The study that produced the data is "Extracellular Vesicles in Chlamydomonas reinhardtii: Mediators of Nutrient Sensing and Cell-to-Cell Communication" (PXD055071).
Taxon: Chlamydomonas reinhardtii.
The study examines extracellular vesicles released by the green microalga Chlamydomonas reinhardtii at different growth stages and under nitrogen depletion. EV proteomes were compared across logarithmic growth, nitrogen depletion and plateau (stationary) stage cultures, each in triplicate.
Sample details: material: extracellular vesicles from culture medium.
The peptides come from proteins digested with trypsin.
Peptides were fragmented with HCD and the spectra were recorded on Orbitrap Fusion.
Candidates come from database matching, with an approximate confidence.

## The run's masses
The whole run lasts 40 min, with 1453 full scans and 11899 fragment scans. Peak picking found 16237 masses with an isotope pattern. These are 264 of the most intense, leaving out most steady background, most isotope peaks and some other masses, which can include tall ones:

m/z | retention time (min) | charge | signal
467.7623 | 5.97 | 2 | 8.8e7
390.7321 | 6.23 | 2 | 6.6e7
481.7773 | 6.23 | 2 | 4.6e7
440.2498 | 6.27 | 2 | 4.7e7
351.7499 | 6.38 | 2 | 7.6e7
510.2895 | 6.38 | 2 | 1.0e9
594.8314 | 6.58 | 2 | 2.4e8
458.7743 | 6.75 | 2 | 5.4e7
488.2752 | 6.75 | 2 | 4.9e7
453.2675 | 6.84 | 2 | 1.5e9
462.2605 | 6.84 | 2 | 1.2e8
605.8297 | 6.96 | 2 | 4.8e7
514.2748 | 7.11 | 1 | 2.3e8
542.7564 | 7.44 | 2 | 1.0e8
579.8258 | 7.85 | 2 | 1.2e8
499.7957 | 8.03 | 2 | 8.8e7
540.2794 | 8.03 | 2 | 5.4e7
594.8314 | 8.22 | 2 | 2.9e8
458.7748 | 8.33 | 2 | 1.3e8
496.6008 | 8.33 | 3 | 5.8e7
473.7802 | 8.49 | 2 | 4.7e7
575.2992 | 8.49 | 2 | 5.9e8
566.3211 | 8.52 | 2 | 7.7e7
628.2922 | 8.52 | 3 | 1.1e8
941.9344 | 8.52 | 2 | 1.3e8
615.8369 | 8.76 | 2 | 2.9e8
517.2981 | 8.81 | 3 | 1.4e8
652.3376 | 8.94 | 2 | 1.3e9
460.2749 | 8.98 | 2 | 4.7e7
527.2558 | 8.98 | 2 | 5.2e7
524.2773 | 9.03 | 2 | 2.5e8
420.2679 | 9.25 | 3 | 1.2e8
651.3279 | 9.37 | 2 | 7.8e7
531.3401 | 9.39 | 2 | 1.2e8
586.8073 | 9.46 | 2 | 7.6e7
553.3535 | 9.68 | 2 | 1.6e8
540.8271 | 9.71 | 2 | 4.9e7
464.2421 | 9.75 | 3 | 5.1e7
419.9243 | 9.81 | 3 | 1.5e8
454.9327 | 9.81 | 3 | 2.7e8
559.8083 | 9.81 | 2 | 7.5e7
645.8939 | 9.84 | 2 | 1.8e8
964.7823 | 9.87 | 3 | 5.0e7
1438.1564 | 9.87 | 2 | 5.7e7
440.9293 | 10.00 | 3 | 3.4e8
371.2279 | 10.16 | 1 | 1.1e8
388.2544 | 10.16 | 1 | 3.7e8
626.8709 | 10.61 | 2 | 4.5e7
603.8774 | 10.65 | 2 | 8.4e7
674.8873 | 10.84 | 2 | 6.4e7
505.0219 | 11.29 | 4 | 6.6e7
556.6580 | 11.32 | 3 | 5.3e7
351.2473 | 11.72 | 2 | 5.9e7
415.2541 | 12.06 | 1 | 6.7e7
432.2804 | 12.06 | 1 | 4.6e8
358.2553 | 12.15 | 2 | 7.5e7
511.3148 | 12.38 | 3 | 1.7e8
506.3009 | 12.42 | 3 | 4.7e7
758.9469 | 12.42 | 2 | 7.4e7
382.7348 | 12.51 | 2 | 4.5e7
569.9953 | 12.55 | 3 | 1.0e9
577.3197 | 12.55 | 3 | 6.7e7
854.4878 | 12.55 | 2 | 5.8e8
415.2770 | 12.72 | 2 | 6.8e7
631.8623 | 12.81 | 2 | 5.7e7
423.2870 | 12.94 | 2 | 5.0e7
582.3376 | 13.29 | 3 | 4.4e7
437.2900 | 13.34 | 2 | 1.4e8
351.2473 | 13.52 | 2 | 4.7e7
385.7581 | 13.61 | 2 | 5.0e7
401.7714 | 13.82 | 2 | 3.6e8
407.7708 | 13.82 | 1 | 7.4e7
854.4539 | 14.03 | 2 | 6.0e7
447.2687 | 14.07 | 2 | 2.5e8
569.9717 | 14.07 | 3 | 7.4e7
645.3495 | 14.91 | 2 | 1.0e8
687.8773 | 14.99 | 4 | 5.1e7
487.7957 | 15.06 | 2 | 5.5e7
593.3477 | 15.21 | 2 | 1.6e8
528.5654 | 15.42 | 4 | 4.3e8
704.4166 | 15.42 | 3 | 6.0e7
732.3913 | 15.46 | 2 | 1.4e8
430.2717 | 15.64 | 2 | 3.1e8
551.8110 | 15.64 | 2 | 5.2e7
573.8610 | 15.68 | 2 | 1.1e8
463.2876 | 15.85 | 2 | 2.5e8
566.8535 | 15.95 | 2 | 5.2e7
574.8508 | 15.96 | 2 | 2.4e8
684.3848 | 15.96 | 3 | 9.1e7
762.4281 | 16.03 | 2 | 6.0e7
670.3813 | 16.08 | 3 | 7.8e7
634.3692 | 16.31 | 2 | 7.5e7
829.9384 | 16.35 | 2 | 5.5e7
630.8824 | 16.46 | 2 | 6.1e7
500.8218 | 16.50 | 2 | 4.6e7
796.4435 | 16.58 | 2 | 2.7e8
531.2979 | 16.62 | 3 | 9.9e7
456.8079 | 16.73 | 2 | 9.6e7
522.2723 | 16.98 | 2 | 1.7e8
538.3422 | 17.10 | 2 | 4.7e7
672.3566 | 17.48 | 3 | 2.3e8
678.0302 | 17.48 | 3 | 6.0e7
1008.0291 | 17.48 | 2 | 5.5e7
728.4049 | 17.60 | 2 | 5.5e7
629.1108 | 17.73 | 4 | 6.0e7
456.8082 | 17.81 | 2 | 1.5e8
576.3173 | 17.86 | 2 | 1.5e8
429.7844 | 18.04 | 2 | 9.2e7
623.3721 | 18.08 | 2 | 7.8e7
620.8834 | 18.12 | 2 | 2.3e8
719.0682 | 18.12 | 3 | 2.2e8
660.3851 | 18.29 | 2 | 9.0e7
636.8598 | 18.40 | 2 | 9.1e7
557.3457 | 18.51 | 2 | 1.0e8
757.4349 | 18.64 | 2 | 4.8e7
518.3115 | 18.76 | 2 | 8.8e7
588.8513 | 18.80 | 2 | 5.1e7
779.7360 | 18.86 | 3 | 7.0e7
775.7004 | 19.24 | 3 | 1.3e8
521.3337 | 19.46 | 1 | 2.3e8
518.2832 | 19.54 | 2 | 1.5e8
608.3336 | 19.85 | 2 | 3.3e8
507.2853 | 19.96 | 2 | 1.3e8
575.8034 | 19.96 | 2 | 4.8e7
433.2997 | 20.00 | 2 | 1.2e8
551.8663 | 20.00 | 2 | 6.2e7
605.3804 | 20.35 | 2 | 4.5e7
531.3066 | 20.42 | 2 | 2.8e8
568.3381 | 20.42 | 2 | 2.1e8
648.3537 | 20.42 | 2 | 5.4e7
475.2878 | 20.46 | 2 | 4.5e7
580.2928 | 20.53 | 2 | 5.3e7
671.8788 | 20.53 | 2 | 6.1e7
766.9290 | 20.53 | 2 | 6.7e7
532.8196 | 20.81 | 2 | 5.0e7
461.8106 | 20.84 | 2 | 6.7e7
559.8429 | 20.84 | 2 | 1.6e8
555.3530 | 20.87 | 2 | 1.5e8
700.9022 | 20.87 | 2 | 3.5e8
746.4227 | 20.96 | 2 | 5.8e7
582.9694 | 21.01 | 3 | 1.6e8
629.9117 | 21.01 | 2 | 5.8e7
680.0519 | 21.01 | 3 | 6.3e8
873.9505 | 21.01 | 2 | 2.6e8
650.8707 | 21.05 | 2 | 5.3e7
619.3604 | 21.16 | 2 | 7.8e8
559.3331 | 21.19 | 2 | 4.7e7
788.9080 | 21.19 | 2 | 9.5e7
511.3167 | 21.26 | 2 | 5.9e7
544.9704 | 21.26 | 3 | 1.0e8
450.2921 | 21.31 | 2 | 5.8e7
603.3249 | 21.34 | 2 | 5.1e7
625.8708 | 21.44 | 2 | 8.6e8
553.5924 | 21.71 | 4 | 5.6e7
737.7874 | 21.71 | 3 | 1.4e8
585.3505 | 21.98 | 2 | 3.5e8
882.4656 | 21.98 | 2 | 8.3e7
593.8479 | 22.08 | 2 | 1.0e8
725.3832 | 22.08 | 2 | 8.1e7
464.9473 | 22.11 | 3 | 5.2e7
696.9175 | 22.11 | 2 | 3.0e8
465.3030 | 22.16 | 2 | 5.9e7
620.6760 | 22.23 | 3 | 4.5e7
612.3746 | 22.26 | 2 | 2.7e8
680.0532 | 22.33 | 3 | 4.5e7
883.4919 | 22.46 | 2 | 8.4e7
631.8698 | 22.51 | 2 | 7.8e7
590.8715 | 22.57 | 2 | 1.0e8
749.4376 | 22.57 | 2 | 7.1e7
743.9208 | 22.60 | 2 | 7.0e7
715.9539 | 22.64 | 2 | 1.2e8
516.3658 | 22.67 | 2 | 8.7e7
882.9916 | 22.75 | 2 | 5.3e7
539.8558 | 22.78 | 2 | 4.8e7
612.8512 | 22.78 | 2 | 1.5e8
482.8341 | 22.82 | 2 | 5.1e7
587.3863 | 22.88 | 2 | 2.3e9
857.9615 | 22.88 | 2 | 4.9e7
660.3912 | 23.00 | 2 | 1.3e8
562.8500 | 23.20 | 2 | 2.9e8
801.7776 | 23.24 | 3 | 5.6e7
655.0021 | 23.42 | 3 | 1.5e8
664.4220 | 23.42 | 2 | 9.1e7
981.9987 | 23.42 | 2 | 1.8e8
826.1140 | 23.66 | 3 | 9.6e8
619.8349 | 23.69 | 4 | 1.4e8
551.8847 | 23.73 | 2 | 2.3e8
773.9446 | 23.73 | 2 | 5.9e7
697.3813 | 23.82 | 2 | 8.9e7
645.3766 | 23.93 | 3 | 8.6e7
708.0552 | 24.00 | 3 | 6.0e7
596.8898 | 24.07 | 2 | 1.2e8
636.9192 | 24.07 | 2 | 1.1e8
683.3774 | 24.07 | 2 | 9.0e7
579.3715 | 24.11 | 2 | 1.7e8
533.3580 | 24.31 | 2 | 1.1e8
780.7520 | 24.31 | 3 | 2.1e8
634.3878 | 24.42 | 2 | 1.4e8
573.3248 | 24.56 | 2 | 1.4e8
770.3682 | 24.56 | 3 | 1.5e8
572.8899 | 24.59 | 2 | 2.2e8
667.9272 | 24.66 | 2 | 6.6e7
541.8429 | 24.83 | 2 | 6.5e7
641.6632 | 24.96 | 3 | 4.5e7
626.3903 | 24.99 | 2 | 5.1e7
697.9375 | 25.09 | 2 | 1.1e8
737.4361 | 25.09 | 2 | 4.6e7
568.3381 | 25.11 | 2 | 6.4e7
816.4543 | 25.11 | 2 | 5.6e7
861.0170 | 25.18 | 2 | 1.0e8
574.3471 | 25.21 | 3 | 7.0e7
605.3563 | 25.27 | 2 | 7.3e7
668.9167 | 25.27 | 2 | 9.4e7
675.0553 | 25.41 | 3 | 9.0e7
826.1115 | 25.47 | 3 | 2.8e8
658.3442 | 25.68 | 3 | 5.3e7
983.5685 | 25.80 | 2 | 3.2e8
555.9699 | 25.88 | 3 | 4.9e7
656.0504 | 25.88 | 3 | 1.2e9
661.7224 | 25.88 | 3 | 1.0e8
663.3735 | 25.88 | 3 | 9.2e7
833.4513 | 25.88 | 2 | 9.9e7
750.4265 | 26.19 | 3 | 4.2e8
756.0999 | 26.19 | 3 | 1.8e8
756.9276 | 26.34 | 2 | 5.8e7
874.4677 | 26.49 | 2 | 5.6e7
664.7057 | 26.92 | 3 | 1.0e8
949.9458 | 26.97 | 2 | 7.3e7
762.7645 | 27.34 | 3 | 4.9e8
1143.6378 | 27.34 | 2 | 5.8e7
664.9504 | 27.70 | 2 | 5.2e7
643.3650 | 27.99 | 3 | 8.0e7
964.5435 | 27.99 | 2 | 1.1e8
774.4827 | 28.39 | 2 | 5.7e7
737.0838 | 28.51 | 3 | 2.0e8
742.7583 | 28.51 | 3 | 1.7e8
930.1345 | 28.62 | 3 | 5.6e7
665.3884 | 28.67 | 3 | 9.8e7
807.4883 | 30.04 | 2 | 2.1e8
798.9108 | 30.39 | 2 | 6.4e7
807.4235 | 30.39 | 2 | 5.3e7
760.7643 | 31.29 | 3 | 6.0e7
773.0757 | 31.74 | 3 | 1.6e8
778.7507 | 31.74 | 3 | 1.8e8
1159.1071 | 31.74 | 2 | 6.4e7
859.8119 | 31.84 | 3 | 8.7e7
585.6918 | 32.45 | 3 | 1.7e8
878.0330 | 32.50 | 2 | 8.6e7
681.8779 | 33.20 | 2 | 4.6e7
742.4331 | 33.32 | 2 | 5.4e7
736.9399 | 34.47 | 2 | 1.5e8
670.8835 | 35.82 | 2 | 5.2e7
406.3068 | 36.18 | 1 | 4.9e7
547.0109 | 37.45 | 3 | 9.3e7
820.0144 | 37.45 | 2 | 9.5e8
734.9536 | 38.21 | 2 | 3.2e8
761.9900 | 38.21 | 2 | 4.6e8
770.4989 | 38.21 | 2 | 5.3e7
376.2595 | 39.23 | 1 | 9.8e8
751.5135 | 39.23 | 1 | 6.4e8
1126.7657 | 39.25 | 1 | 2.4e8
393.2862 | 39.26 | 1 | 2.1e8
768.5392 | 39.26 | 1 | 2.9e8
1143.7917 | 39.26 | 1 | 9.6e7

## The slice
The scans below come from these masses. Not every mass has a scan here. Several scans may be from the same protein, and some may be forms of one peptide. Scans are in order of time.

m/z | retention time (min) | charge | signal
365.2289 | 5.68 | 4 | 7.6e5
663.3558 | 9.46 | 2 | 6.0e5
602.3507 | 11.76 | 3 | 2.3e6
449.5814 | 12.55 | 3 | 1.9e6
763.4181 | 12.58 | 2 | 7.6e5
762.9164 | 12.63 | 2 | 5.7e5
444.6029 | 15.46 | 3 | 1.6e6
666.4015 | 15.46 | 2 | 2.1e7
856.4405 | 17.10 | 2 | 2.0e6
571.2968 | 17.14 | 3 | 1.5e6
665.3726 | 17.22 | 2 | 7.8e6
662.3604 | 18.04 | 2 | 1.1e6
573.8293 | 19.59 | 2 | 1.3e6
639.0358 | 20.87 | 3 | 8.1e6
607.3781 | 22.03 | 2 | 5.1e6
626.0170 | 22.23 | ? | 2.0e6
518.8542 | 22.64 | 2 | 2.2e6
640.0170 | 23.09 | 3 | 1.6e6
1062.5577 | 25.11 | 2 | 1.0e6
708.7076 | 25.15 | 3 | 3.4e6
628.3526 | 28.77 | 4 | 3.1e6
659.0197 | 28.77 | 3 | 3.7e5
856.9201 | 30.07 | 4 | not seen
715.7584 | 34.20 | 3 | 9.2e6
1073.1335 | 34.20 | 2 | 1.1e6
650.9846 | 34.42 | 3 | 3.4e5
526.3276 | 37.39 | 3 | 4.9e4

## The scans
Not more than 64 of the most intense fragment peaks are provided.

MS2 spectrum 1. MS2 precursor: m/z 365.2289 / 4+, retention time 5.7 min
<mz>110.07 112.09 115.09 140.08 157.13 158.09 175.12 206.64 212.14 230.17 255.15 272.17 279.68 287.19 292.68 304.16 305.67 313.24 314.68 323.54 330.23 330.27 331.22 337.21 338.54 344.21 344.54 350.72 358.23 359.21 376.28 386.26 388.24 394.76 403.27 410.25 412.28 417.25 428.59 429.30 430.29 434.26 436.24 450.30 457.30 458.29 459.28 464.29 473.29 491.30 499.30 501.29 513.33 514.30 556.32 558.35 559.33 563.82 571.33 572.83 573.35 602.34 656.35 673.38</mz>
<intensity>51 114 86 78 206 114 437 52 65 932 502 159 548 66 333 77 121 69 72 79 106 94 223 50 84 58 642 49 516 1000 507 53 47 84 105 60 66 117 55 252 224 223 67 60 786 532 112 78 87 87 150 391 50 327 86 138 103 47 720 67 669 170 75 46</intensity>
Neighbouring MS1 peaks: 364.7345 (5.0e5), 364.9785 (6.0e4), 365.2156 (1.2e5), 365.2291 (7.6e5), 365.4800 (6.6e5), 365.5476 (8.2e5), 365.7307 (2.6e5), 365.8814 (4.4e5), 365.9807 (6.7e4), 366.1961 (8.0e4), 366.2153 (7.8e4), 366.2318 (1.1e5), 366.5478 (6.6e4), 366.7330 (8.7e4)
Candidate: (+229.16)-K(+229.16)SNRPLER (prob. 0.90)
Protein: Plectin/eS10 N-terminal domain-containing protein (CHLRE_09g411100v5, A8J4Q3)
Marked peaks: 112.09 is imm R-17, 158.09 is y1-17, 175.12 is y1, 230.17 is tag ion, 304.16 is y2, 394.76 is b3^2, 417.25 is y3, 436.24 is y7^2, 464.29 is b4-17^2, 514.30 is y4

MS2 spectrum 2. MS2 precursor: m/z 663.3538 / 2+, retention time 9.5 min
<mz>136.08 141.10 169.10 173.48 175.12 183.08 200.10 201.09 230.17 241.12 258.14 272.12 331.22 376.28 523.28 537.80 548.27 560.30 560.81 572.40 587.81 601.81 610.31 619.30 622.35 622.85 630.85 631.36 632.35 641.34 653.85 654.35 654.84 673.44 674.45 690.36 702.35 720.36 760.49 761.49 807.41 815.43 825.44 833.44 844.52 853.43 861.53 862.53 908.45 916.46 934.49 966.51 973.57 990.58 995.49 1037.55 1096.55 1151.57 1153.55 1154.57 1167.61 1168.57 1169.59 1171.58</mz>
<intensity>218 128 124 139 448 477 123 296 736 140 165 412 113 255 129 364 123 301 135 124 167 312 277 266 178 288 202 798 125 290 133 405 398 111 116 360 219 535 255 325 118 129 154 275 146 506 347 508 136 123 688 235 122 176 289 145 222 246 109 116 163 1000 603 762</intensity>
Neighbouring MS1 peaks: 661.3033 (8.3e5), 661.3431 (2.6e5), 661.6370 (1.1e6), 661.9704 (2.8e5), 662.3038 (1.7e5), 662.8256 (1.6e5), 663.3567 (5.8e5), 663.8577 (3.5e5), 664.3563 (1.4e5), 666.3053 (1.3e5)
Candidate: (+229.16)-TSTGNYIANR (prob. 0.99)
Protein: Proteasome subunit beta (CHLRE_06g279000v5, A0A2K3DPH8)
Marked peaks: 136.08 is imm Y, 175.12 is y1, 230.17 is tag ion, 331.22 is b1, 654.35 is parent-18^2, 654.84 is parent-17^2, 690.36 is b5, 807.41 is y7, 853.43 is b6, 908.45 is y8, 966.51 is b7, 995.49 is y9, 1037.55 is b8, 1151.57 is b9

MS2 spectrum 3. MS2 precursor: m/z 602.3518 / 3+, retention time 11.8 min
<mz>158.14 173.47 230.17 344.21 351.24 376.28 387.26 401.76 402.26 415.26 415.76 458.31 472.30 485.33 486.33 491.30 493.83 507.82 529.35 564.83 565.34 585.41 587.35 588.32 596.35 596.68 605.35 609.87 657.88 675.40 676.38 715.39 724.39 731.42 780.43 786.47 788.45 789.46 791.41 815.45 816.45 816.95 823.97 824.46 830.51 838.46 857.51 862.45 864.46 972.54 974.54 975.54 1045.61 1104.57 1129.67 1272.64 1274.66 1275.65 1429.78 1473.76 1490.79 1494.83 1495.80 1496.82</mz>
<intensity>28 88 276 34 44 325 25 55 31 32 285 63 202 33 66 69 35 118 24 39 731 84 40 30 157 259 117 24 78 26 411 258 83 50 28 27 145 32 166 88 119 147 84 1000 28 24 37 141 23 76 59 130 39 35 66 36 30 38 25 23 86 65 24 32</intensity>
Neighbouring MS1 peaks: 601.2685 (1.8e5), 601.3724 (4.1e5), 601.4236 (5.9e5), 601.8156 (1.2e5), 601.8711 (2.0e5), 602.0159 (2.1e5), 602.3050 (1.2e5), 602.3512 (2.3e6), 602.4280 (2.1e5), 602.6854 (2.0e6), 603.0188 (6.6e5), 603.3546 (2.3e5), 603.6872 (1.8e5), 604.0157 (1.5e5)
Candidate: (+229.16)-NK(+229.16)ELADANDK(+229.16) (prob. 0.99)
Protein: Uncharacterized protein (CHLRE_06g278125v5, A0A2K3DNX1)
Marked peaks: 230.17 is tag ion, 344.21 is b1, 351.24 is b2^2, 376.28 is y1, 415.76 is b3^2, 472.30 is b4^2, 491.30 is y2, 507.82 is b5^2, 565.34 is b6^2, 588.32 is y3-17, 596.35 is parent-18^3, 596.68 is parent-17^3, 605.35 is y3, 657.88 is b8^2, 676.38 is y4, 715.39 is b9^2, 731.42 is y9^2, 791.41 is y5, 830.51 is b3, 862.45 is y6, 975.54 is y7, 1104.57 is y8, 1129.67 is b6, 1429.78 is b9

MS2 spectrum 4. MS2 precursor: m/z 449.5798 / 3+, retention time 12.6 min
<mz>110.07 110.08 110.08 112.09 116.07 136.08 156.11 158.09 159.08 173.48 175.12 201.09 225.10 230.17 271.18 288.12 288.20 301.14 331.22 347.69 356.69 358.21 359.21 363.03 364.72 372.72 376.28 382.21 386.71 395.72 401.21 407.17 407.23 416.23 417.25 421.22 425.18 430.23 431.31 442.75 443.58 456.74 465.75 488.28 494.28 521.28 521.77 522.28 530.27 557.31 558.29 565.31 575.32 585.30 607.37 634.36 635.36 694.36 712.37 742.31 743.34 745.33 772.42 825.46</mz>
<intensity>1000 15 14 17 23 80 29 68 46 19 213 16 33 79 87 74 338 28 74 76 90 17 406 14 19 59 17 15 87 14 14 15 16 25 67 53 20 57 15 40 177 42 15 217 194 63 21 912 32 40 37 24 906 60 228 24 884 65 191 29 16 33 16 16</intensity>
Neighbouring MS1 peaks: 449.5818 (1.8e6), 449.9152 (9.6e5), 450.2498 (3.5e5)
Candidate: (+229.16)-EYLHSAELR (prob. 0.99)
Protein: Uncharacterized protein (CHLRE_06g278125v5, A0A2K3DNX1)
Marked peaks: 110.07 is imm H, 112.09 is imm R-17, 136.08 is imm Y, 158.09 is y1-17, 159.08 is int SA, 175.12 is y1, 201.09 is int AE, 225.10 is int HS, 230.17 is tag ion, 271.18 is y2-17, 288.12 is int SAE, 288.20 is y2, 331.22 is a1, 347.69 is y6-18^2, 356.69 is y6^2, 359.21 is b1, 386.71 is b4^2, 401.21 is int SAEL, 417.25 is y3, 421.22 is b5-18^2, 425.18 is int HSAE, 430.23 is b5^2, 443.58 is parent-18^3, 456.74 is b6-18^2, 465.75 is b6^2, 488.28 is y4, 494.28 is a2, 522.28 is b2, 530.27 is b7^2, 557.31 is y5-18, 558.29 is y5-17, 575.32 is y5, 607.37 is a3, 635.36 is b3, 694.36 is y6-18, 712.37 is y6, 772.42 is b4, 825.46 is y7

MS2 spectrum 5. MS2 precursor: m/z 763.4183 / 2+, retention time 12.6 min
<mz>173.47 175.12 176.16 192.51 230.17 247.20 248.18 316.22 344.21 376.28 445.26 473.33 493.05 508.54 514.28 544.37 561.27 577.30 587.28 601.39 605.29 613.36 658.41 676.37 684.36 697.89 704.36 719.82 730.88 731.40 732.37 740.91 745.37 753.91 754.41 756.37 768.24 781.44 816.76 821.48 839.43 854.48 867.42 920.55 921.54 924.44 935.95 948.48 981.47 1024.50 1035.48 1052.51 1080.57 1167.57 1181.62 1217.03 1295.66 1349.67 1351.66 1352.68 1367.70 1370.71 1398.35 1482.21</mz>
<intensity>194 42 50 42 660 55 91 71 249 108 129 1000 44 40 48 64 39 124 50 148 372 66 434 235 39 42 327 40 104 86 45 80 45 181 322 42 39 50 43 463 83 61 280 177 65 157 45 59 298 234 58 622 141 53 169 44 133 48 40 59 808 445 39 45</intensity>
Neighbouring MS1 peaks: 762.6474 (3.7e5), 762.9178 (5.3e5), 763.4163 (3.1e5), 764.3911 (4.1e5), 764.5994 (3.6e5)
Candidate: (+229.16)-NTC(+57.02)VYGGAPK(+229.16) isolated at M+1 (prob. 0.99)
Protein: RNA helicase (CHLRE_01g021600v5, A0A2K3E652)
Marked peaks: 230.17 is tag ion, 316.22 is a1, 344.21 is b1, 376.28 is y1, 445.26 is b2, 473.33 is y2, 544.37 is y3, 577.30 is a3, 587.28 is b3-18, 601.39 is y4, 605.29 is b3, 658.41 is y5, 676.37 is a4, 704.36 is b4, 753.91 is parent-18^2, 754.41 is parent-17^2, 821.48 is y6, 839.43 is a5, 867.42 is b5, 920.55 is y7, 924.44 is b6, 981.47 is b7, 1024.50 is a8, 1035.48 is b8-17, 1052.51 is b8, 1080.57 is y8, 1181.62 is y9

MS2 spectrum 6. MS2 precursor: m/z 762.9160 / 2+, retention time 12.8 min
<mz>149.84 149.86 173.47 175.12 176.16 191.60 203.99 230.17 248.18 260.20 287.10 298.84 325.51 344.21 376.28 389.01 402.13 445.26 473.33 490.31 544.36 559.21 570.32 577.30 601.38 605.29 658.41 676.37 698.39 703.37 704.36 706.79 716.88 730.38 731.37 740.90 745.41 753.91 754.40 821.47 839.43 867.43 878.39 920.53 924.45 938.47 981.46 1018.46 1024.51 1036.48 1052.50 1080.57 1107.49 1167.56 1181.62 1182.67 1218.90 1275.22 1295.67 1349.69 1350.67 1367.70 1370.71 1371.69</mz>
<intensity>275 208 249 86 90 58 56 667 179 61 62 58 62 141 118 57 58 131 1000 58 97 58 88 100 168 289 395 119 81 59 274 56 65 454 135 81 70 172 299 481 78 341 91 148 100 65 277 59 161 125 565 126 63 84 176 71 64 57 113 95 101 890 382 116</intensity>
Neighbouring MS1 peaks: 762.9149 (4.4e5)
Candidate: (+229.16)-NTC(+57.02)VYGGAPK(+229.16) (prob. 0.99)
Protein: RNA helicase (CHLRE_01g021600v5, A0A2K3E652)
Marked peaks: 230.17 is tag ion, 344.21 is b1, 376.28 is y1, 445.26 is b2, 473.33 is y2, 544.36 is y3, 577.30 is a3, 601.38 is y4, 605.29 is b3, 658.41 is y5, 676.37 is a4, 704.36 is b4, 753.91 is parent-18^2, 754.40 is parent-17^2, 821.47 is y6, 839.43 is a5, 867.43 is b5, 920.53 is y7, 924.45 is b6, 981.46 is b7, 1024.51 is a8, 1052.50 is b8, 1080.57 is y8, 1181.62 is y9

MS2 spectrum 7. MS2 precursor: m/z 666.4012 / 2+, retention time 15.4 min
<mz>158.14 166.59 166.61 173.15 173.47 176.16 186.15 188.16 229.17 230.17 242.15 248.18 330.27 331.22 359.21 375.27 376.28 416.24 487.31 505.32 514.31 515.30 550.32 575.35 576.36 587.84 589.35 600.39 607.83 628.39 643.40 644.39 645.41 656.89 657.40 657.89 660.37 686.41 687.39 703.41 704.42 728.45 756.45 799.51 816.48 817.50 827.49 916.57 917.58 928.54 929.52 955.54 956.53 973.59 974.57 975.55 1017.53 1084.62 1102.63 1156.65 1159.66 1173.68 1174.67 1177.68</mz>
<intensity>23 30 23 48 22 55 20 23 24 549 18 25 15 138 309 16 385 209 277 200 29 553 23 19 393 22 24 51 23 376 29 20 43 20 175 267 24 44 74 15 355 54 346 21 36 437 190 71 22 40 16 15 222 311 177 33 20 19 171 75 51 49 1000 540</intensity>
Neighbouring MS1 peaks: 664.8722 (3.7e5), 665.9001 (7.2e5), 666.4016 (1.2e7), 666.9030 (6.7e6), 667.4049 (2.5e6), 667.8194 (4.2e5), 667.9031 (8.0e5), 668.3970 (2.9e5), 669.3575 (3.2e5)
Candidate: (+229.16)-EGVLQAEK(+229.16) (prob. 0.99)
Protein: Plectin/eS10 N-terminal domain-containing protein (CHLRE_09g411100v5, A8J4Q3)
Marked peaks: 230.17 is tag ion, 242.15 is int LQ, 331.22 is a1, 359.21 is b1, 376.28 is y1, 416.24 is b2, 487.31 is a3, 505.32 is y2, 515.30 is b3, 576.36 is y3, 600.39 is a4, 628.39 is b4, 657.40 is parent-18^2, 657.89 is parent-17^2, 686.41 is y4-18, 687.39 is y4-17, 704.42 is y4, 728.45 is a5, 756.45 is b5, 817.50 is y5, 827.49 is b6, 916.57 is y6, 928.54 is a7, 956.53 is b7, 973.59 is y7

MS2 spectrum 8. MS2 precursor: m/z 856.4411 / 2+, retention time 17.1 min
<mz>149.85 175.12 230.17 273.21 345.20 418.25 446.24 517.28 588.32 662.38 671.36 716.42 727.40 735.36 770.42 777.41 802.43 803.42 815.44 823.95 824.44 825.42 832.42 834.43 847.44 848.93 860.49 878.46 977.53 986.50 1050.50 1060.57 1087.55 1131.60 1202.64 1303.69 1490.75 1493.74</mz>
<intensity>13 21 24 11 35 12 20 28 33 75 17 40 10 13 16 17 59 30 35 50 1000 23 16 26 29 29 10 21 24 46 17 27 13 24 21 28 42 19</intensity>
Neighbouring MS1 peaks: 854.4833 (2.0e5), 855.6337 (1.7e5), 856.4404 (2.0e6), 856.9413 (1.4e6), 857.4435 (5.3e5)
Candidate: (+229.16)-DTAAM(+15.99)VTDTIATTR (prob. 0.99)
Protein: Peptidase M20 dimerisation domain-containing protein (CHLRE_12g508500v5, A8IKB4)
Marked peaks: 175.12 is y1, 230.17 is tag ion, 345.20 is b1, 418.25 is a2, 446.24 is b2, 517.28 is b3, 588.32 is b4, 662.38 is y6, 671.36 is b5-64, 735.36 is b5, 770.42 is b6-64, 777.41 is y7, 824.44 is parent-64^2, 834.43 is b6, 847.44 is parent-18^2, 878.46 is y8, 977.53 is y9, 986.50 is b8-64, 1050.50 is b8, 1060.57 is y10-64, 1087.55 is b9-64, 1131.60 is y11-64, 1202.64 is y12-64, 1303.69 is y13-64

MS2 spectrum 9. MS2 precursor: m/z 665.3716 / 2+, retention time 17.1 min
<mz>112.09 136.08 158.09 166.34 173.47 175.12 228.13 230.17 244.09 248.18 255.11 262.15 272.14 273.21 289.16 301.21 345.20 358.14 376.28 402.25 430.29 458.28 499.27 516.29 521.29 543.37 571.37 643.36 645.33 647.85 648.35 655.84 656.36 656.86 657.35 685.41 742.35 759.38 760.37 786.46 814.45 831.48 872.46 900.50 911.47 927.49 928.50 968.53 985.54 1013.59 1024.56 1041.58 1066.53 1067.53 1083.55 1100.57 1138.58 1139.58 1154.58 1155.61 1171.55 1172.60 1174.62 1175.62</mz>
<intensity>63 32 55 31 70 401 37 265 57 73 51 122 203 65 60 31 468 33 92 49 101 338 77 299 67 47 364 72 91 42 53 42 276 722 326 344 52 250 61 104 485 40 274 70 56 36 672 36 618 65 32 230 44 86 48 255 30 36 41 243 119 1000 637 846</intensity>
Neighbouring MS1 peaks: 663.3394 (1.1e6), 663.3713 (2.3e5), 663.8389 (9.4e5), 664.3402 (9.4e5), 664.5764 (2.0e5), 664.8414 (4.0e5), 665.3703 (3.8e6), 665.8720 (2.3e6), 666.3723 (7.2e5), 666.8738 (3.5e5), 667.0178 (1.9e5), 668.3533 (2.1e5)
Candidate: (+229.16)-DLLNENINR (prob. 0.99)
Protein: Uncharacterized protein (CHLRE_06g278125v5, A0A2K3DNX1)
Marked peaks: 112.09 is imm R-17, 158.09 is y1-17, 175.12 is y1, 228.13 is int LN, 230.17 is tag ion, 244.09 is int NE, 272.14 is y2-17, 289.16 is y2, 345.20 is b1, 358.14 is int NEN, 402.25 is y3, 430.29 is a2, 458.28 is b2, 499.27 is y4-17, 516.29 is y4, 543.37 is a3, 571.37 is b3, 645.33 is y5, 656.36 is parent-18^2, 656.86 is parent-17^2, 685.41 is b4, 742.35 is y6-17, 759.38 is y6, 786.46 is a5, 814.45 is b5, 872.46 is y7, 900.50 is a6, 911.47 is b6-17, 928.50 is b6, 968.53 is y8-17, 985.54 is y8, 1013.59 is a7, 1024.56 is b7-17, 1041.58 is b7

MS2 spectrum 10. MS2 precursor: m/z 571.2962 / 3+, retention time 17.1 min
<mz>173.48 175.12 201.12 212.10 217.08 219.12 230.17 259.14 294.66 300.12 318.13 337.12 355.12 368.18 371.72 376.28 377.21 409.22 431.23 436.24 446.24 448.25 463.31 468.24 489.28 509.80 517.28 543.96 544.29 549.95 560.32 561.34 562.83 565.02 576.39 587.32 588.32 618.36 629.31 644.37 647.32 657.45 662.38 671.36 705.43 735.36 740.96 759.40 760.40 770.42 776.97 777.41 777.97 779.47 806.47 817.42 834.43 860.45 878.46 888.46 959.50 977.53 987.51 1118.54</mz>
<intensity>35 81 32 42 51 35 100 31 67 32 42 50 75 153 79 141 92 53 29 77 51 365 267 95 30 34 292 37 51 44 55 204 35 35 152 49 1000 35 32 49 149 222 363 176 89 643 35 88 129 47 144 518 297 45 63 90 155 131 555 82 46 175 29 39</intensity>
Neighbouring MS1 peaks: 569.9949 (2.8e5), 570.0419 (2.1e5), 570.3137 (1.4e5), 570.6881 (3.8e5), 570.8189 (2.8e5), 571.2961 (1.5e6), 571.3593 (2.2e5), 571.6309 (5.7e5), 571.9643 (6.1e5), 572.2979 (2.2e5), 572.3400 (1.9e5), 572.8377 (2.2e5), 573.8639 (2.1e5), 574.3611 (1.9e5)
The same neutral mass as scan 8, in a different charge state and at about the same time. Recurring here: that scan's b4, b5, b6, y1, y6, y7, y8 and y9.
Candidate: (+229.16)-DTAAM(+15.99)VTDTIATTR (prob. 0.99)
Protein: Peptidase M20 dimerisation domain-containing protein (CHLRE_12g508500v5, A8IKB4)
Marked peaks: 175.12 is y1, 201.12 is int VT, 217.08 is int TD, 230.17 is tag ion, 259.14 is y2-17, 300.12 is int TDT-18, 318.13 is int TDT, 377.21 is y3, 431.23 is y4-17, 446.24 is b2, 448.25 is y4, 517.28 is b3, 561.34 is y5, 588.32 is b4, 644.37 is y6-18, 662.38 is y6, 671.36 is b5-64, 735.36 is b5, 759.40 is y7-18, 770.42 is b6-64, 777.41 is y7, 834.43 is b6, 860.45 is y8-18, 878.46 is y8, 977.53 is y9

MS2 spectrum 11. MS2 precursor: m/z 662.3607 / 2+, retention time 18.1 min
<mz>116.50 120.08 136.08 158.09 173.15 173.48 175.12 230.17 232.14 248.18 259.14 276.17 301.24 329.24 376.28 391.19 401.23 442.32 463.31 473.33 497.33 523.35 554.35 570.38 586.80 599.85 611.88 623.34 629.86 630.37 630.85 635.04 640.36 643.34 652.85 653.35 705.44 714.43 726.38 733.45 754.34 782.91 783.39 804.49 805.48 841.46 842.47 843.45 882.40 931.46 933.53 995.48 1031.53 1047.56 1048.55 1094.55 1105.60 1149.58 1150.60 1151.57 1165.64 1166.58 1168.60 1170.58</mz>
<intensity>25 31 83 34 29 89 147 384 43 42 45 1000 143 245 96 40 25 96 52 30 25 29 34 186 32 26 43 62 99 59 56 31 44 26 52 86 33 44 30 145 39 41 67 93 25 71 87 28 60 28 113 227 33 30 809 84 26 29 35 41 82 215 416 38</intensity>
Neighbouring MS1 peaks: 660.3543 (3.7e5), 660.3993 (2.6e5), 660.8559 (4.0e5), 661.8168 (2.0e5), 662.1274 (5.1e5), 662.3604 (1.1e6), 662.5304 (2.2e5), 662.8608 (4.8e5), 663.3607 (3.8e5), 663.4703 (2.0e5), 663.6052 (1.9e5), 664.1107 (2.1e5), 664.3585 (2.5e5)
Candidate: (+229.16)-VLQYAEDTR (prob. 0.99)
Protein: Uncharacterized protein (CHLRE_04g215500v5, A0A2K3DTP8)
Marked peaks: 136.08 is imm Y, 158.09 is y1-17, 175.12 is y1, 230.17 is tag ion, 259.14 is y2-17, 276.17 is y2, 301.24 is a1, 329.24 is b1, 391.19 is y3, 442.32 is b2, 570.38 is b3, 653.35 is parent-18^2, 733.45 is b4, 754.34 is y6, 804.49 is b5, 882.40 is y7, 933.53 is b6, 995.48 is y8, 1031.53 is b7-17, 1048.55 is b7

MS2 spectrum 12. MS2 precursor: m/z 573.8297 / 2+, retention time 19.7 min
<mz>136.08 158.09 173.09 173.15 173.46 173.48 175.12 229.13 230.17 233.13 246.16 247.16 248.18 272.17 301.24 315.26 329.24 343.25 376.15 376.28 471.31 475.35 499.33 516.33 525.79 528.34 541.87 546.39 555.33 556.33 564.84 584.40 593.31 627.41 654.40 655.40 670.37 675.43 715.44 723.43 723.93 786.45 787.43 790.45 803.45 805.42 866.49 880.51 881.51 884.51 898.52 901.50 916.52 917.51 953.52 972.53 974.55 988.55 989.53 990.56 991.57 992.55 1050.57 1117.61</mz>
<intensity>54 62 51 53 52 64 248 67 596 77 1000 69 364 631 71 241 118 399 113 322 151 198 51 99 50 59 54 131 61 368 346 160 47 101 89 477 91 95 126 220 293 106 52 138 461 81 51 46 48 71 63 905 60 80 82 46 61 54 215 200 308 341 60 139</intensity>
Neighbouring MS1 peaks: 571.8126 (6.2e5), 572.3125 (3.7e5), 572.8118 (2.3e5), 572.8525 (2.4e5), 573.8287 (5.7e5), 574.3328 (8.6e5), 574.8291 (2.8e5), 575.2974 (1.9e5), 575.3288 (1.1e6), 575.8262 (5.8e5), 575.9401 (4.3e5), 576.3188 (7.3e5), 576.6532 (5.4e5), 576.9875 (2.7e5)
Candidate: (+229.16)-IQIMADAR (prob. 0.98)
Protein: Lysine--tRNA ligase (CHLRE_03g160500v5, A8J7C8)
Marked peaks: 158.09 is y1-17, 175.12 is y1, 229.13 is y2-17, 230.17 is tag ion, 246.16 is y2, 315.26 is a1, 343.25 is b1, 471.31 is b2, 584.40 is b3, 715.44 is b4, 901.50 is b6, 972.53 is b7

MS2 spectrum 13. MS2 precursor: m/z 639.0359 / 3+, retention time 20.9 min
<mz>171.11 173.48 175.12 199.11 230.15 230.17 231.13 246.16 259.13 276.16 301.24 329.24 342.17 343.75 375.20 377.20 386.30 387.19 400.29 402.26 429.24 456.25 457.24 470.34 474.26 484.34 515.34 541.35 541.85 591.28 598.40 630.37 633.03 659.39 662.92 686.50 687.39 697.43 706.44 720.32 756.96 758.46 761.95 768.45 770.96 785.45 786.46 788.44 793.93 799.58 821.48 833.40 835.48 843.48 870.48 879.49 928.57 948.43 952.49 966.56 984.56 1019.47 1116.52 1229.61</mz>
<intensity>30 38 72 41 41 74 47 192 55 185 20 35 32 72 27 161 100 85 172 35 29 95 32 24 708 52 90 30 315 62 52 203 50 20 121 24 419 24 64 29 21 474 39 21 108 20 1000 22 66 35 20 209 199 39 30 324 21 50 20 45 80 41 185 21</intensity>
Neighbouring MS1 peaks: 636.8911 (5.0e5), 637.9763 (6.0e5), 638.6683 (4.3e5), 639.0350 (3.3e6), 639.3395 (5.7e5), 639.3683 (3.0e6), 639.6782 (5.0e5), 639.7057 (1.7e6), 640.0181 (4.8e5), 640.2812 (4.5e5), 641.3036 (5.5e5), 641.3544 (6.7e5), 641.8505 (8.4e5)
Candidate: (+229.16)-VK(+229.16)LPADLESEEAR (prob. 0.99)
Protein: Lysine--tRNA ligase (CHLRE_03g160500v5, A8J7C8)
Marked peaks: 175.12 is y1, 230.17 is tag ion, 246.16 is y2, 301.24 is a1, 329.24 is b1, 343.75 is b2^2, 375.20 is y3, 400.29 is b3^2, 484.34 is b5^2, 541.85 is b6^2, 591.28 is y5, 598.40 is b7^2, 633.03 is parent-18^3, 662.92 is b8^2, 686.50 is b2, 697.43 is b9-18^2, 706.44 is b9^2, 720.32 is y6, 761.95 is b10-18^2, 770.96 is b10^2, 793.93 is y12^2, 799.58 is b3, 833.40 is y7, 835.48 is b11^2, 948.43 is y8, 1019.47 is y9, 1116.52 is y10, 1229.61 is y11

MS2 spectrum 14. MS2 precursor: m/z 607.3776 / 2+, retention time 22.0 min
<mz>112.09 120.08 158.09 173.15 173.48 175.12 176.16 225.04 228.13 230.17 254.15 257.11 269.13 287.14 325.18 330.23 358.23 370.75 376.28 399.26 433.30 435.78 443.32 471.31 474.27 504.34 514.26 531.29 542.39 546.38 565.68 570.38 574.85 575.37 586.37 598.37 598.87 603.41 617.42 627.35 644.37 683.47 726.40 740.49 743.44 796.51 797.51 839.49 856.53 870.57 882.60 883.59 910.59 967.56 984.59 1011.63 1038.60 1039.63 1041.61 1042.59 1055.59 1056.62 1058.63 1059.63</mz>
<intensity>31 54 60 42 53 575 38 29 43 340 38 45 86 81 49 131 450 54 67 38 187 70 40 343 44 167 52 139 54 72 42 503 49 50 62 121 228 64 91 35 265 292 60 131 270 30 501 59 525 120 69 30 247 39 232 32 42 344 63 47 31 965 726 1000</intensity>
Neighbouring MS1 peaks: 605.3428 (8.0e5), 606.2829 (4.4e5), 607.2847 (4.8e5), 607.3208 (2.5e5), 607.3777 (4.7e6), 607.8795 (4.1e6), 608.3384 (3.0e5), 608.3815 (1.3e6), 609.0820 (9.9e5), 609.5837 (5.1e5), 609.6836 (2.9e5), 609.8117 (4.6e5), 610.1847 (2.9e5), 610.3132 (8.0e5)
Candidate: (+229.16)-QLVIGGLER (prob. 0.99)
Protein: Lysine--tRNA ligase (CHLRE_03g160500v5, A8J7C8)
Marked peaks: 112.09 is imm R-17, 158.09 is y1-17, 175.12 is y1, 228.13 is int IGG, 230.17 is tag ion, 287.14 is y2-17, 330.23 is a1, 358.23 is b1, 443.32 is a2, 471.31 is b2, 474.27 is y4, 514.26 is y5-17, 531.29 is y5, 542.39 is a3, 570.38 is b3, 598.37 is parent-18^2, 598.87 is parent-17^2, 627.35 is y6-17, 644.37 is y6, 683.47 is b4, 740.49 is b5, 743.44 is y7, 797.51 is b6, 856.53 is y8, 882.60 is a7, 910.59 is b7, 1039.63 is b8

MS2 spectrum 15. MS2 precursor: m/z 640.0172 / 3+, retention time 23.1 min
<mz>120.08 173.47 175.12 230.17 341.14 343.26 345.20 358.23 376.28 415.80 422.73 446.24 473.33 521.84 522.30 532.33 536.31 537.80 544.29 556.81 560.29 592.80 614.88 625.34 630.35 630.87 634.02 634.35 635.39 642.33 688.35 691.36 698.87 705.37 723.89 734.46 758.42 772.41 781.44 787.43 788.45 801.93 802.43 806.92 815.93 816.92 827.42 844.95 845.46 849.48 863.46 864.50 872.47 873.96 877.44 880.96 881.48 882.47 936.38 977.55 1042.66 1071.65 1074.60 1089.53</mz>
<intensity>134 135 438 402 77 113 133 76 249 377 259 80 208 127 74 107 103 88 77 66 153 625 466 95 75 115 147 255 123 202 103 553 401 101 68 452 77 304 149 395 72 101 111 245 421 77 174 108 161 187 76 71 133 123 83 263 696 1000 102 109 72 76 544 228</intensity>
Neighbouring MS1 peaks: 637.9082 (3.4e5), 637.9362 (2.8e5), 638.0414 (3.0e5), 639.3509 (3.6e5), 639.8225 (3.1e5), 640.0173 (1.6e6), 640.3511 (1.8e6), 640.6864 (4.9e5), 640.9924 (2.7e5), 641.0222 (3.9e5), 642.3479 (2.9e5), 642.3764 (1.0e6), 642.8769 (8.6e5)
Candidate: (+229.16)-DTNQRPQDVLFSIR (prob. 0.99)
Protein: Pherophorin domain-containing protein (CHLRE_02g079926v5, A0A2K3E0H9)
Marked peaks: 120.08 is imm F, 175.12 is y1, 230.17 is tag ion, 341.14 is int PQD, 345.20 is b1, 422.73 is b5^2, 446.24 is b2, 522.30 is y4, 537.80 is y9^2, 560.29 is b3, 592.80 is b8^2, 634.02 is parent-18^3, 634.35 is parent-17^3, 635.39 is y5, 642.33 is b9^2, 688.35 is b4, 698.87 is b10^2, 734.46 is y6, 772.41 is b11^2, 787.43 is y13^2, 806.92 is b12-18^2, 815.93 is b12^2, 827.42 is b5-17, 849.48 is y7, 863.46 is b13-18^2, 872.47 is b13^2, 977.55 is y8, 1074.60 is y9

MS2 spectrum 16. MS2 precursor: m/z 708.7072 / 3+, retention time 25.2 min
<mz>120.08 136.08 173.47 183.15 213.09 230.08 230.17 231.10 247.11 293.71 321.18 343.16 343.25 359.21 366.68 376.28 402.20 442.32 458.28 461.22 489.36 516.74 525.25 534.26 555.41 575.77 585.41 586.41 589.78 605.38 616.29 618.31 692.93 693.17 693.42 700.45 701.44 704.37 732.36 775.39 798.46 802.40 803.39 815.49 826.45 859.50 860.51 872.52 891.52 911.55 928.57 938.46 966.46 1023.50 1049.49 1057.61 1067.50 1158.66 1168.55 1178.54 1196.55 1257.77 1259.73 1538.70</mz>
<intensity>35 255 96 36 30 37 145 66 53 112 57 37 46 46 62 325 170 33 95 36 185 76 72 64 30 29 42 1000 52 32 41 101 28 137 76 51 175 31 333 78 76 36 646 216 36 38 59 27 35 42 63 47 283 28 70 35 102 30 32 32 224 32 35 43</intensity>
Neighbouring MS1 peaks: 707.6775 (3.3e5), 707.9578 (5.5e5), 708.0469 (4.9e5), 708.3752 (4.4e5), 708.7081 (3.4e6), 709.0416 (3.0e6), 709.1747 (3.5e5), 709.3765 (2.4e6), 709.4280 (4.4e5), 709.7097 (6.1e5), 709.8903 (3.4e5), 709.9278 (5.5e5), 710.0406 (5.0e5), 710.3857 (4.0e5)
Candidate: (+229.16)-EVC(+57.02)NAYTELNDPLK(+229.16) (prob. 0.99)
Protein: Lysine--tRNA ligase (CHLRE_03g160500v5, A8J7C8)
Marked peaks: 136.08 is imm Y, 213.09 is int DP, 230.08 is int ND, 230.17 is tag ion, 231.10 is int TE, 293.71 is y3^2, 343.16 is int LND, 359.21 is b1, 376.28 is y1, 458.28 is b2, 489.36 is y2, 586.41 is y3, 618.31 is b3, 701.44 is y4, 704.37 is a4, 732.36 is b4, 775.39 is a5, 798.46 is y5-17, 803.39 is b5, 815.49 is y5, 911.55 is y6-17, 928.57 is y6, 938.46 is a6, 966.46 is b6, 1049.49 is b7-18, 1057.61 is y7, 1067.50 is b7, 1158.66 is y8, 1168.55 is a8, 1178.54 is b8-18, 1196.55 is b8, 1538.70 is b11

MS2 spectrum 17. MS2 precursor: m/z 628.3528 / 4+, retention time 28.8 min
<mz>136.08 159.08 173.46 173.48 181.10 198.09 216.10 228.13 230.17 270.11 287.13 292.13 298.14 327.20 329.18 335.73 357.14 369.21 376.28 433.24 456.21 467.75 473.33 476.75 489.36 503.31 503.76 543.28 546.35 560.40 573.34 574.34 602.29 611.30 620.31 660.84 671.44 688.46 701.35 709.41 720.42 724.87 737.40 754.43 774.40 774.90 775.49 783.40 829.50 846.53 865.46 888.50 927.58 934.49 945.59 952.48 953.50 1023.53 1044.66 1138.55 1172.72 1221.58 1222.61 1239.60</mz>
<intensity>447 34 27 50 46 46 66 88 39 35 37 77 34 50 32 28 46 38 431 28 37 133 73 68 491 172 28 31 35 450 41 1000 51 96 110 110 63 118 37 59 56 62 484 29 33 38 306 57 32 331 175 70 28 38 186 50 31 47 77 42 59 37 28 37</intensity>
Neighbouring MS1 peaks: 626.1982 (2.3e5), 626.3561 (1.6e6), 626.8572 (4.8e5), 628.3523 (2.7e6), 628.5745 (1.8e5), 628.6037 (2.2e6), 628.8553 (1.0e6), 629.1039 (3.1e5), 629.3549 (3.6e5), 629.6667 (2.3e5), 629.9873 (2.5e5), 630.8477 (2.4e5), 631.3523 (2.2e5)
Candidate: not identified

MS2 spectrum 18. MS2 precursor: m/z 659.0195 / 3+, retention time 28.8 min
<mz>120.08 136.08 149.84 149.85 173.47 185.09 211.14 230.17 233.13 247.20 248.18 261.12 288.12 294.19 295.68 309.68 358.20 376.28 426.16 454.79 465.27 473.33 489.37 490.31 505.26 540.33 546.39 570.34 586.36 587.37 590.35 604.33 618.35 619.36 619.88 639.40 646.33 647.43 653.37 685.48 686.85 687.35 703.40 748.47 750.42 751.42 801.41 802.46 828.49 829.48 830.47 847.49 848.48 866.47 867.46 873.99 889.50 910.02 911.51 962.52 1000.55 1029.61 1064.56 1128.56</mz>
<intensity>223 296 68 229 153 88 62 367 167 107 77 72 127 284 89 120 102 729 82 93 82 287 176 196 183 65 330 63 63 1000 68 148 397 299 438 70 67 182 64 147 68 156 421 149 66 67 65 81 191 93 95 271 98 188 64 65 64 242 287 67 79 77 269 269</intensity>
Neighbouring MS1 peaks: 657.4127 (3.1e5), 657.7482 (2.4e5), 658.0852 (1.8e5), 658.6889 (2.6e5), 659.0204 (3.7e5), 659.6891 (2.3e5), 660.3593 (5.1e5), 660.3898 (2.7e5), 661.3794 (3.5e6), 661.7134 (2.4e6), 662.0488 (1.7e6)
Candidate: (+229.16)-M(+15.99)NLVYFDPYPNK(+229.16) (prob. 0.99)
Protein: Uncharacterized protein (CHLRE_06g295450v5, A8IPI7)
Marked peaks: 120.08 is imm F, 136.08 is imm Y, 230.17 is tag ion, 294.19 is y3^2, 376.28 is y1, 426.16 is int YFD, 540.33 is b3-64, 587.37 is y3, 604.33 is b3, 639.40 is b4-64, 703.40 is b4, 830.47 is y5-17, 847.49 is y5, 866.47 is b5, 962.52 is y6, 1064.56 is b7-64, 1128.56 is b7

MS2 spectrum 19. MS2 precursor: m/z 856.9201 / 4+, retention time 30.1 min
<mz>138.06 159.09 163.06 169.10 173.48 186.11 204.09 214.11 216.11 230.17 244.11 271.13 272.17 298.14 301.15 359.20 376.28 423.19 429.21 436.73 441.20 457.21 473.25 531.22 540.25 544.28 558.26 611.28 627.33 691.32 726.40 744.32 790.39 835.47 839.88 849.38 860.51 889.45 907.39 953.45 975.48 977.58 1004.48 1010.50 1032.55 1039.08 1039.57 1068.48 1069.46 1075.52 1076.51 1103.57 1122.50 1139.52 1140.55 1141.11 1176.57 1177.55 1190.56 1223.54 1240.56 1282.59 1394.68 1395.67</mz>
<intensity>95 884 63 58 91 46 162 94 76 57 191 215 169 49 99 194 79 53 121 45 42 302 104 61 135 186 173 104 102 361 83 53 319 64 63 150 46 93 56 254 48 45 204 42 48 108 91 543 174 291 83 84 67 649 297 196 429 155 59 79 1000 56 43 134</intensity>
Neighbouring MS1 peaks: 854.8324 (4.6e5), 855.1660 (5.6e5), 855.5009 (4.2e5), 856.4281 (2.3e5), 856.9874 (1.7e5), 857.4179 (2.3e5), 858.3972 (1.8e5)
Candidate: unidentified

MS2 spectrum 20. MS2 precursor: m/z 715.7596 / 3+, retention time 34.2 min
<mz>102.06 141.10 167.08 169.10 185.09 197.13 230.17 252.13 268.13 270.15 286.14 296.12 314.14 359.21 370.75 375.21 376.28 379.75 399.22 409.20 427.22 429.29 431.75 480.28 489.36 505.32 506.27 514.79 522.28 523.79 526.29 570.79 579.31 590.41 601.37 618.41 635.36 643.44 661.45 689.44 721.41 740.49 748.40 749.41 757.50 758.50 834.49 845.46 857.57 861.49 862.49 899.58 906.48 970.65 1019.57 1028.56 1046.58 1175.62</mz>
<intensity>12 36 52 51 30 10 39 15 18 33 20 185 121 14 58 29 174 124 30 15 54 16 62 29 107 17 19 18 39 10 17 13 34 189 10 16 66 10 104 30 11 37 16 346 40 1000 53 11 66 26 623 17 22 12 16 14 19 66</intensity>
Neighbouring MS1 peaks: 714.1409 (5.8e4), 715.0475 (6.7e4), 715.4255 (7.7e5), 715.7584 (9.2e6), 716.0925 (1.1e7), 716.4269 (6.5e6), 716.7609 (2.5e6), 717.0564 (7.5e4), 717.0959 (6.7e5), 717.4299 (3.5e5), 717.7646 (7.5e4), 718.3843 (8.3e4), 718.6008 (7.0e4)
Candidate: (+229.16)-EYLNLPSEIVPATLK(+229.16) (prob. 0.99)
Protein: Plectin/eS10 N-terminal domain-containing protein (CHLRE_09g411100v5, A8J4Q3)
Marked peaks: 102.06 is imm E, 141.10 is int PA-28, 167.08 is int PS-18, 169.10 is int PA, 185.09 is int PS, 197.13 is int VP, 230.17 is tag ion, 252.13 is int PAT-18, 270.15 is int PAT, 296.12 is int PSE-18, 314.14 is int PSE, 359.21 is b1, 370.75 is y5-18^2, 376.28 is y1, 379.75 is y5^2, 427.22 is int LPSE, 429.29 is y6^2, 489.36 is y2, 522.28 is b2, 526.29 is int PSEIV, 590.41 is y3, 635.36 is b3, 643.44 is y4-18, 661.45 is y4, 721.41 is a4, 740.49 is y5-18, 749.41 is b4, 758.50 is y5, 834.49 is a5, 845.46 is b5-17, 857.57 is y6, 862.49 is b5, 970.65 is y7, 1028.56 is b7-18, 1046.58 is b7, 1175.62 is b8

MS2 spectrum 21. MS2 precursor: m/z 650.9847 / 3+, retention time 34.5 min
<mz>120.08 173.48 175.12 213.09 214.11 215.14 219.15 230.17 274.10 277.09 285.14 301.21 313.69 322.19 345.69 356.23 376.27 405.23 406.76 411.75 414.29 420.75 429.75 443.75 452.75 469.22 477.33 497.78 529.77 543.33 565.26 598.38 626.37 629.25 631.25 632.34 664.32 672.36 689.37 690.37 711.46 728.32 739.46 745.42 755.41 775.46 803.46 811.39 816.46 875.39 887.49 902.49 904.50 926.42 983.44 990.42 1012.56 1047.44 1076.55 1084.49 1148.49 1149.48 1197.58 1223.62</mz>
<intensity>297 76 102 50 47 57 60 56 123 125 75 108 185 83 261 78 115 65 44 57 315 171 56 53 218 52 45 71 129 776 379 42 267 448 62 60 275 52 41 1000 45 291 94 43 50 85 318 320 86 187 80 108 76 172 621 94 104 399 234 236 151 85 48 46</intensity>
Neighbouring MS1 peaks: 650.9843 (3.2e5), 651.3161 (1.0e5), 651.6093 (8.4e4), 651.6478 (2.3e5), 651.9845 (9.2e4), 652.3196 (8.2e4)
Candidate: (+229.16)-ALEM(+15.99)LTGDFVC(+57.02)M(+15.99)FR (prob. 0.99)
Protein: Calpain catalytic domain-containing protein (CHLRE_02g112300v5, A0A2K3E334)
Marked peaks: 120.08 is imm F, 175.12 is y1, 215.14 is int LT, 230.17 is tag ion, 274.10 is int TGD, 277.09 is int EM(+15.99), 301.21 is b1, 322.19 is y2, 405.23 is y3-64, 414.29 is b2, 469.22 is y3, 543.33 is b3, 565.26 is y4-64, 626.37 is b4-64, 629.25 is y4, 664.32 is y5-64, 672.36 is b4-18, 690.37 is b4, 728.32 is y5, 739.46 is b5-64, 775.46 is a5, 803.46 is b5, 811.39 is y6-64, 875.39 is y6, 904.50 is b6, 926.42 is y7-64, 983.44 is y8-64, 990.42 is y7, 1012.56 is b8-64, 1047.44 is y8, 1076.55 is b8, 1084.49 is y9-64, 1148.49 is y9, 1197.58 is y10-64, 1223.62 is b9

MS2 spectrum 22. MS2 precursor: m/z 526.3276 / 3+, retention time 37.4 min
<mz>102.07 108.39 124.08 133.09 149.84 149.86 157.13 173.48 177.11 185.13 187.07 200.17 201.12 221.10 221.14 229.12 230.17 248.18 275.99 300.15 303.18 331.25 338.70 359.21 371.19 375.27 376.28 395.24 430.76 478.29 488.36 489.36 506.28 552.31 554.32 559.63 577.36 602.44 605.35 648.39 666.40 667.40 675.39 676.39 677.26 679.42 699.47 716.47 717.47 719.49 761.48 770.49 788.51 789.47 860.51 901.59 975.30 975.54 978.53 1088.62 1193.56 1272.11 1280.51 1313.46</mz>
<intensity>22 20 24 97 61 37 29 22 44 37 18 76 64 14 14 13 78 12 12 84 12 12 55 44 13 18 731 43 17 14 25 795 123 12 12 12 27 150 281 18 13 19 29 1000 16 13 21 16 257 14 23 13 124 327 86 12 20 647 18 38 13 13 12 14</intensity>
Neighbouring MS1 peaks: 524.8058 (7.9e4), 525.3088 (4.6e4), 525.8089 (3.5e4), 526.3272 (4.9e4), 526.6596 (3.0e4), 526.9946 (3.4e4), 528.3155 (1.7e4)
Candidate: (+229.16)-EFVALADLLK(+229.16) (prob. 0.99)
Protein: PX domain-containing protein (CHLRE_10g462300v5, A0A2K3DBZ6)
Marked peaks: 157.13 is int AL-28, 185.13 is int AL, 187.07 is int AD, 201.12 is int DL-28, 229.12 is int DL, 230.17 is tag ion, 300.15 is int LAD, 359.21 is b1, 371.19 is int ALAD, 376.28 is y1, 478.29 is a2, 489.36 is y2, 506.28 is b2, 577.36 is a3, 602.44 is y3, 605.35 is b3, 648.39 is a4, 676.39 is b4, 699.47 is y4-18, 717.47 is y4, 761.48 is a5, 770.49 is y5-18, 788.51 is y5, 789.47 is b5, 860.51 is b6, 901.59 is y6, 975.54 is b7, 1088.62 is b8

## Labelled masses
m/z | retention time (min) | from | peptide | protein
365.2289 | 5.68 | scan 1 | (+229.16)-K(+229.16)SNRPLER | Plectin/eS10 N-terminal domain-containing protein (A8J4Q3)
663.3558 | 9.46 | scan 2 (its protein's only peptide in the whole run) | (+229.16)-TSTGNYIANR | Proteasome subunit beta (A0A2K3DPH8) (rests on one peptide)
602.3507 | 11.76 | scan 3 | (+229.16)-NK(+229.16)ELADANDK(+229.16) | Uncharacterized protein (A0A2K3DNX1)
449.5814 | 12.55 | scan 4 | (+229.16)-EYLHSAELR | Uncharacterized protein (A0A2K3DNX1)
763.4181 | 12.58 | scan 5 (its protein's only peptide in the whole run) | (+229.16)-NTC(+57.02)VYGGAPK(+229.16) isolated at M+1 | RNA helicase (A0A2K3E652) (rests on one peptide)
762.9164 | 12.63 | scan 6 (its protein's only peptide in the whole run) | (+229.16)-NTC(+57.02)VYGGAPK(+229.16) | RNA helicase (A0A2K3E652) (rests on one peptide)
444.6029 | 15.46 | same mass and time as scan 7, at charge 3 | (+229.16)-EGVLQAEK(+229.16) | Plectin/eS10 N-terminal domain-containing protein (A8J4Q3)
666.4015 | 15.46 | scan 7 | (+229.16)-EGVLQAEK(+229.16) | Plectin/eS10 N-terminal domain-containing protein (A8J4Q3)
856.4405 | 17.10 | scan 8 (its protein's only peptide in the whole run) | (+229.16)-DTAAM(+15.99)VTDTIATTR | Peptidase M20 dimerisation domain-containing protein (A8IKB4) (rests on one peptide)
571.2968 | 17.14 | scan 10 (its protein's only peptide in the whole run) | (+229.16)-DTAAM(+15.99)VTDTIATTR | Peptidase M20 dimerisation domain-containing protein (A8IKB4) (rests on one peptide)
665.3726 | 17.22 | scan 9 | (+229.16)-DLLNENINR | Uncharacterized protein (A0A2K3DNX1)
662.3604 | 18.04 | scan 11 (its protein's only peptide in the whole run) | (+229.16)-VLQYAEDTR | Uncharacterized protein (A0A2K3DTP8) (rests on one peptide)
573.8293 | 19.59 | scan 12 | (+229.16)-IQIMADAR | Lysine--tRNA ligase (A8J7C8)
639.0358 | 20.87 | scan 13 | (+229.16)-VK(+229.16)LPADLESEEAR | Lysine--tRNA ligase (A8J7C8)
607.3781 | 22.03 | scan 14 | (+229.16)-QLVIGGLER | Lysine--tRNA ligase (A8J7C8)
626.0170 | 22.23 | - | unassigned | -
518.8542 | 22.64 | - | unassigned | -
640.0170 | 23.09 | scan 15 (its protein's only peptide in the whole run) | (+229.16)-DTNQRPQDVLFSIR | Pherophorin domain-containing protein (A0A2K3E0H9) (rests on one peptide)
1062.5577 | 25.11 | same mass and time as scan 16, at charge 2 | (+229.16)-EVC(+57.02)NAYTELNDPLK(+229.16) | Lysine--tRNA ligase (A8J7C8)
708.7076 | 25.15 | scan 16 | (+229.16)-EVC(+57.02)NAYTELNDPLK(+229.16) | Lysine--tRNA ligase (A8J7C8)
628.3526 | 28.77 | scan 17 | unassigned | -
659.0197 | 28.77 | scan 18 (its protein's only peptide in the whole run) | (+229.16)-M(+15.99)NLVYFDPYPNK(+229.16) | Uncharacterized protein (A8IPI7) (rests on one peptide)
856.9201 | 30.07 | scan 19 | unassigned | -
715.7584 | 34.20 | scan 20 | (+229.16)-EYLNLPSEIVPATLK(+229.16) | Plectin/eS10 N-terminal domain-containing protein (A8J4Q3)
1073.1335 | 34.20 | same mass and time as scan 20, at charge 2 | (+229.16)-EYLNLPSEIVPATLK(+229.16) | Plectin/eS10 N-terminal domain-containing protein (A8J4Q3)
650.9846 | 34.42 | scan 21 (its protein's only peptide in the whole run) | (+229.16)-ALEM(+15.99)LTGDFVC(+57.02)M(+15.99)FR | Calpain catalytic domain-containing protein (A0A2K3E334) (rests on one peptide)
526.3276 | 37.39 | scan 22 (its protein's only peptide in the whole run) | (+229.16)-EFVALADLLK(+229.16) | PX domain-containing protein (A0A2K3DBZ6) (rests on one peptide)

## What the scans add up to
- Scans 1, 7 and 20: 3 peptides of Plectin/eS10 N-terminal domain-containing protein (CHLRE_09g411100v5, A8J4Q3). These scans cover residues 18-25 and 79-101 of its 173 residues.
- Scans 3, 4 and 9: 3 peptides of Uncharacterized protein (CHLRE_06g278125v5, A0A2K3DNX1). These scans cover residues 493-501, 634-642 and 699-708 of its 1238 residues.
- Scans 12, 13, 14 and 16: 4 peptides of Lysine--tRNA ligase (CHLRE_03g160500v5, A8J7C8). These scans cover residues 161-168, 314-322, 414-426 and 500-513 of its 591 residues.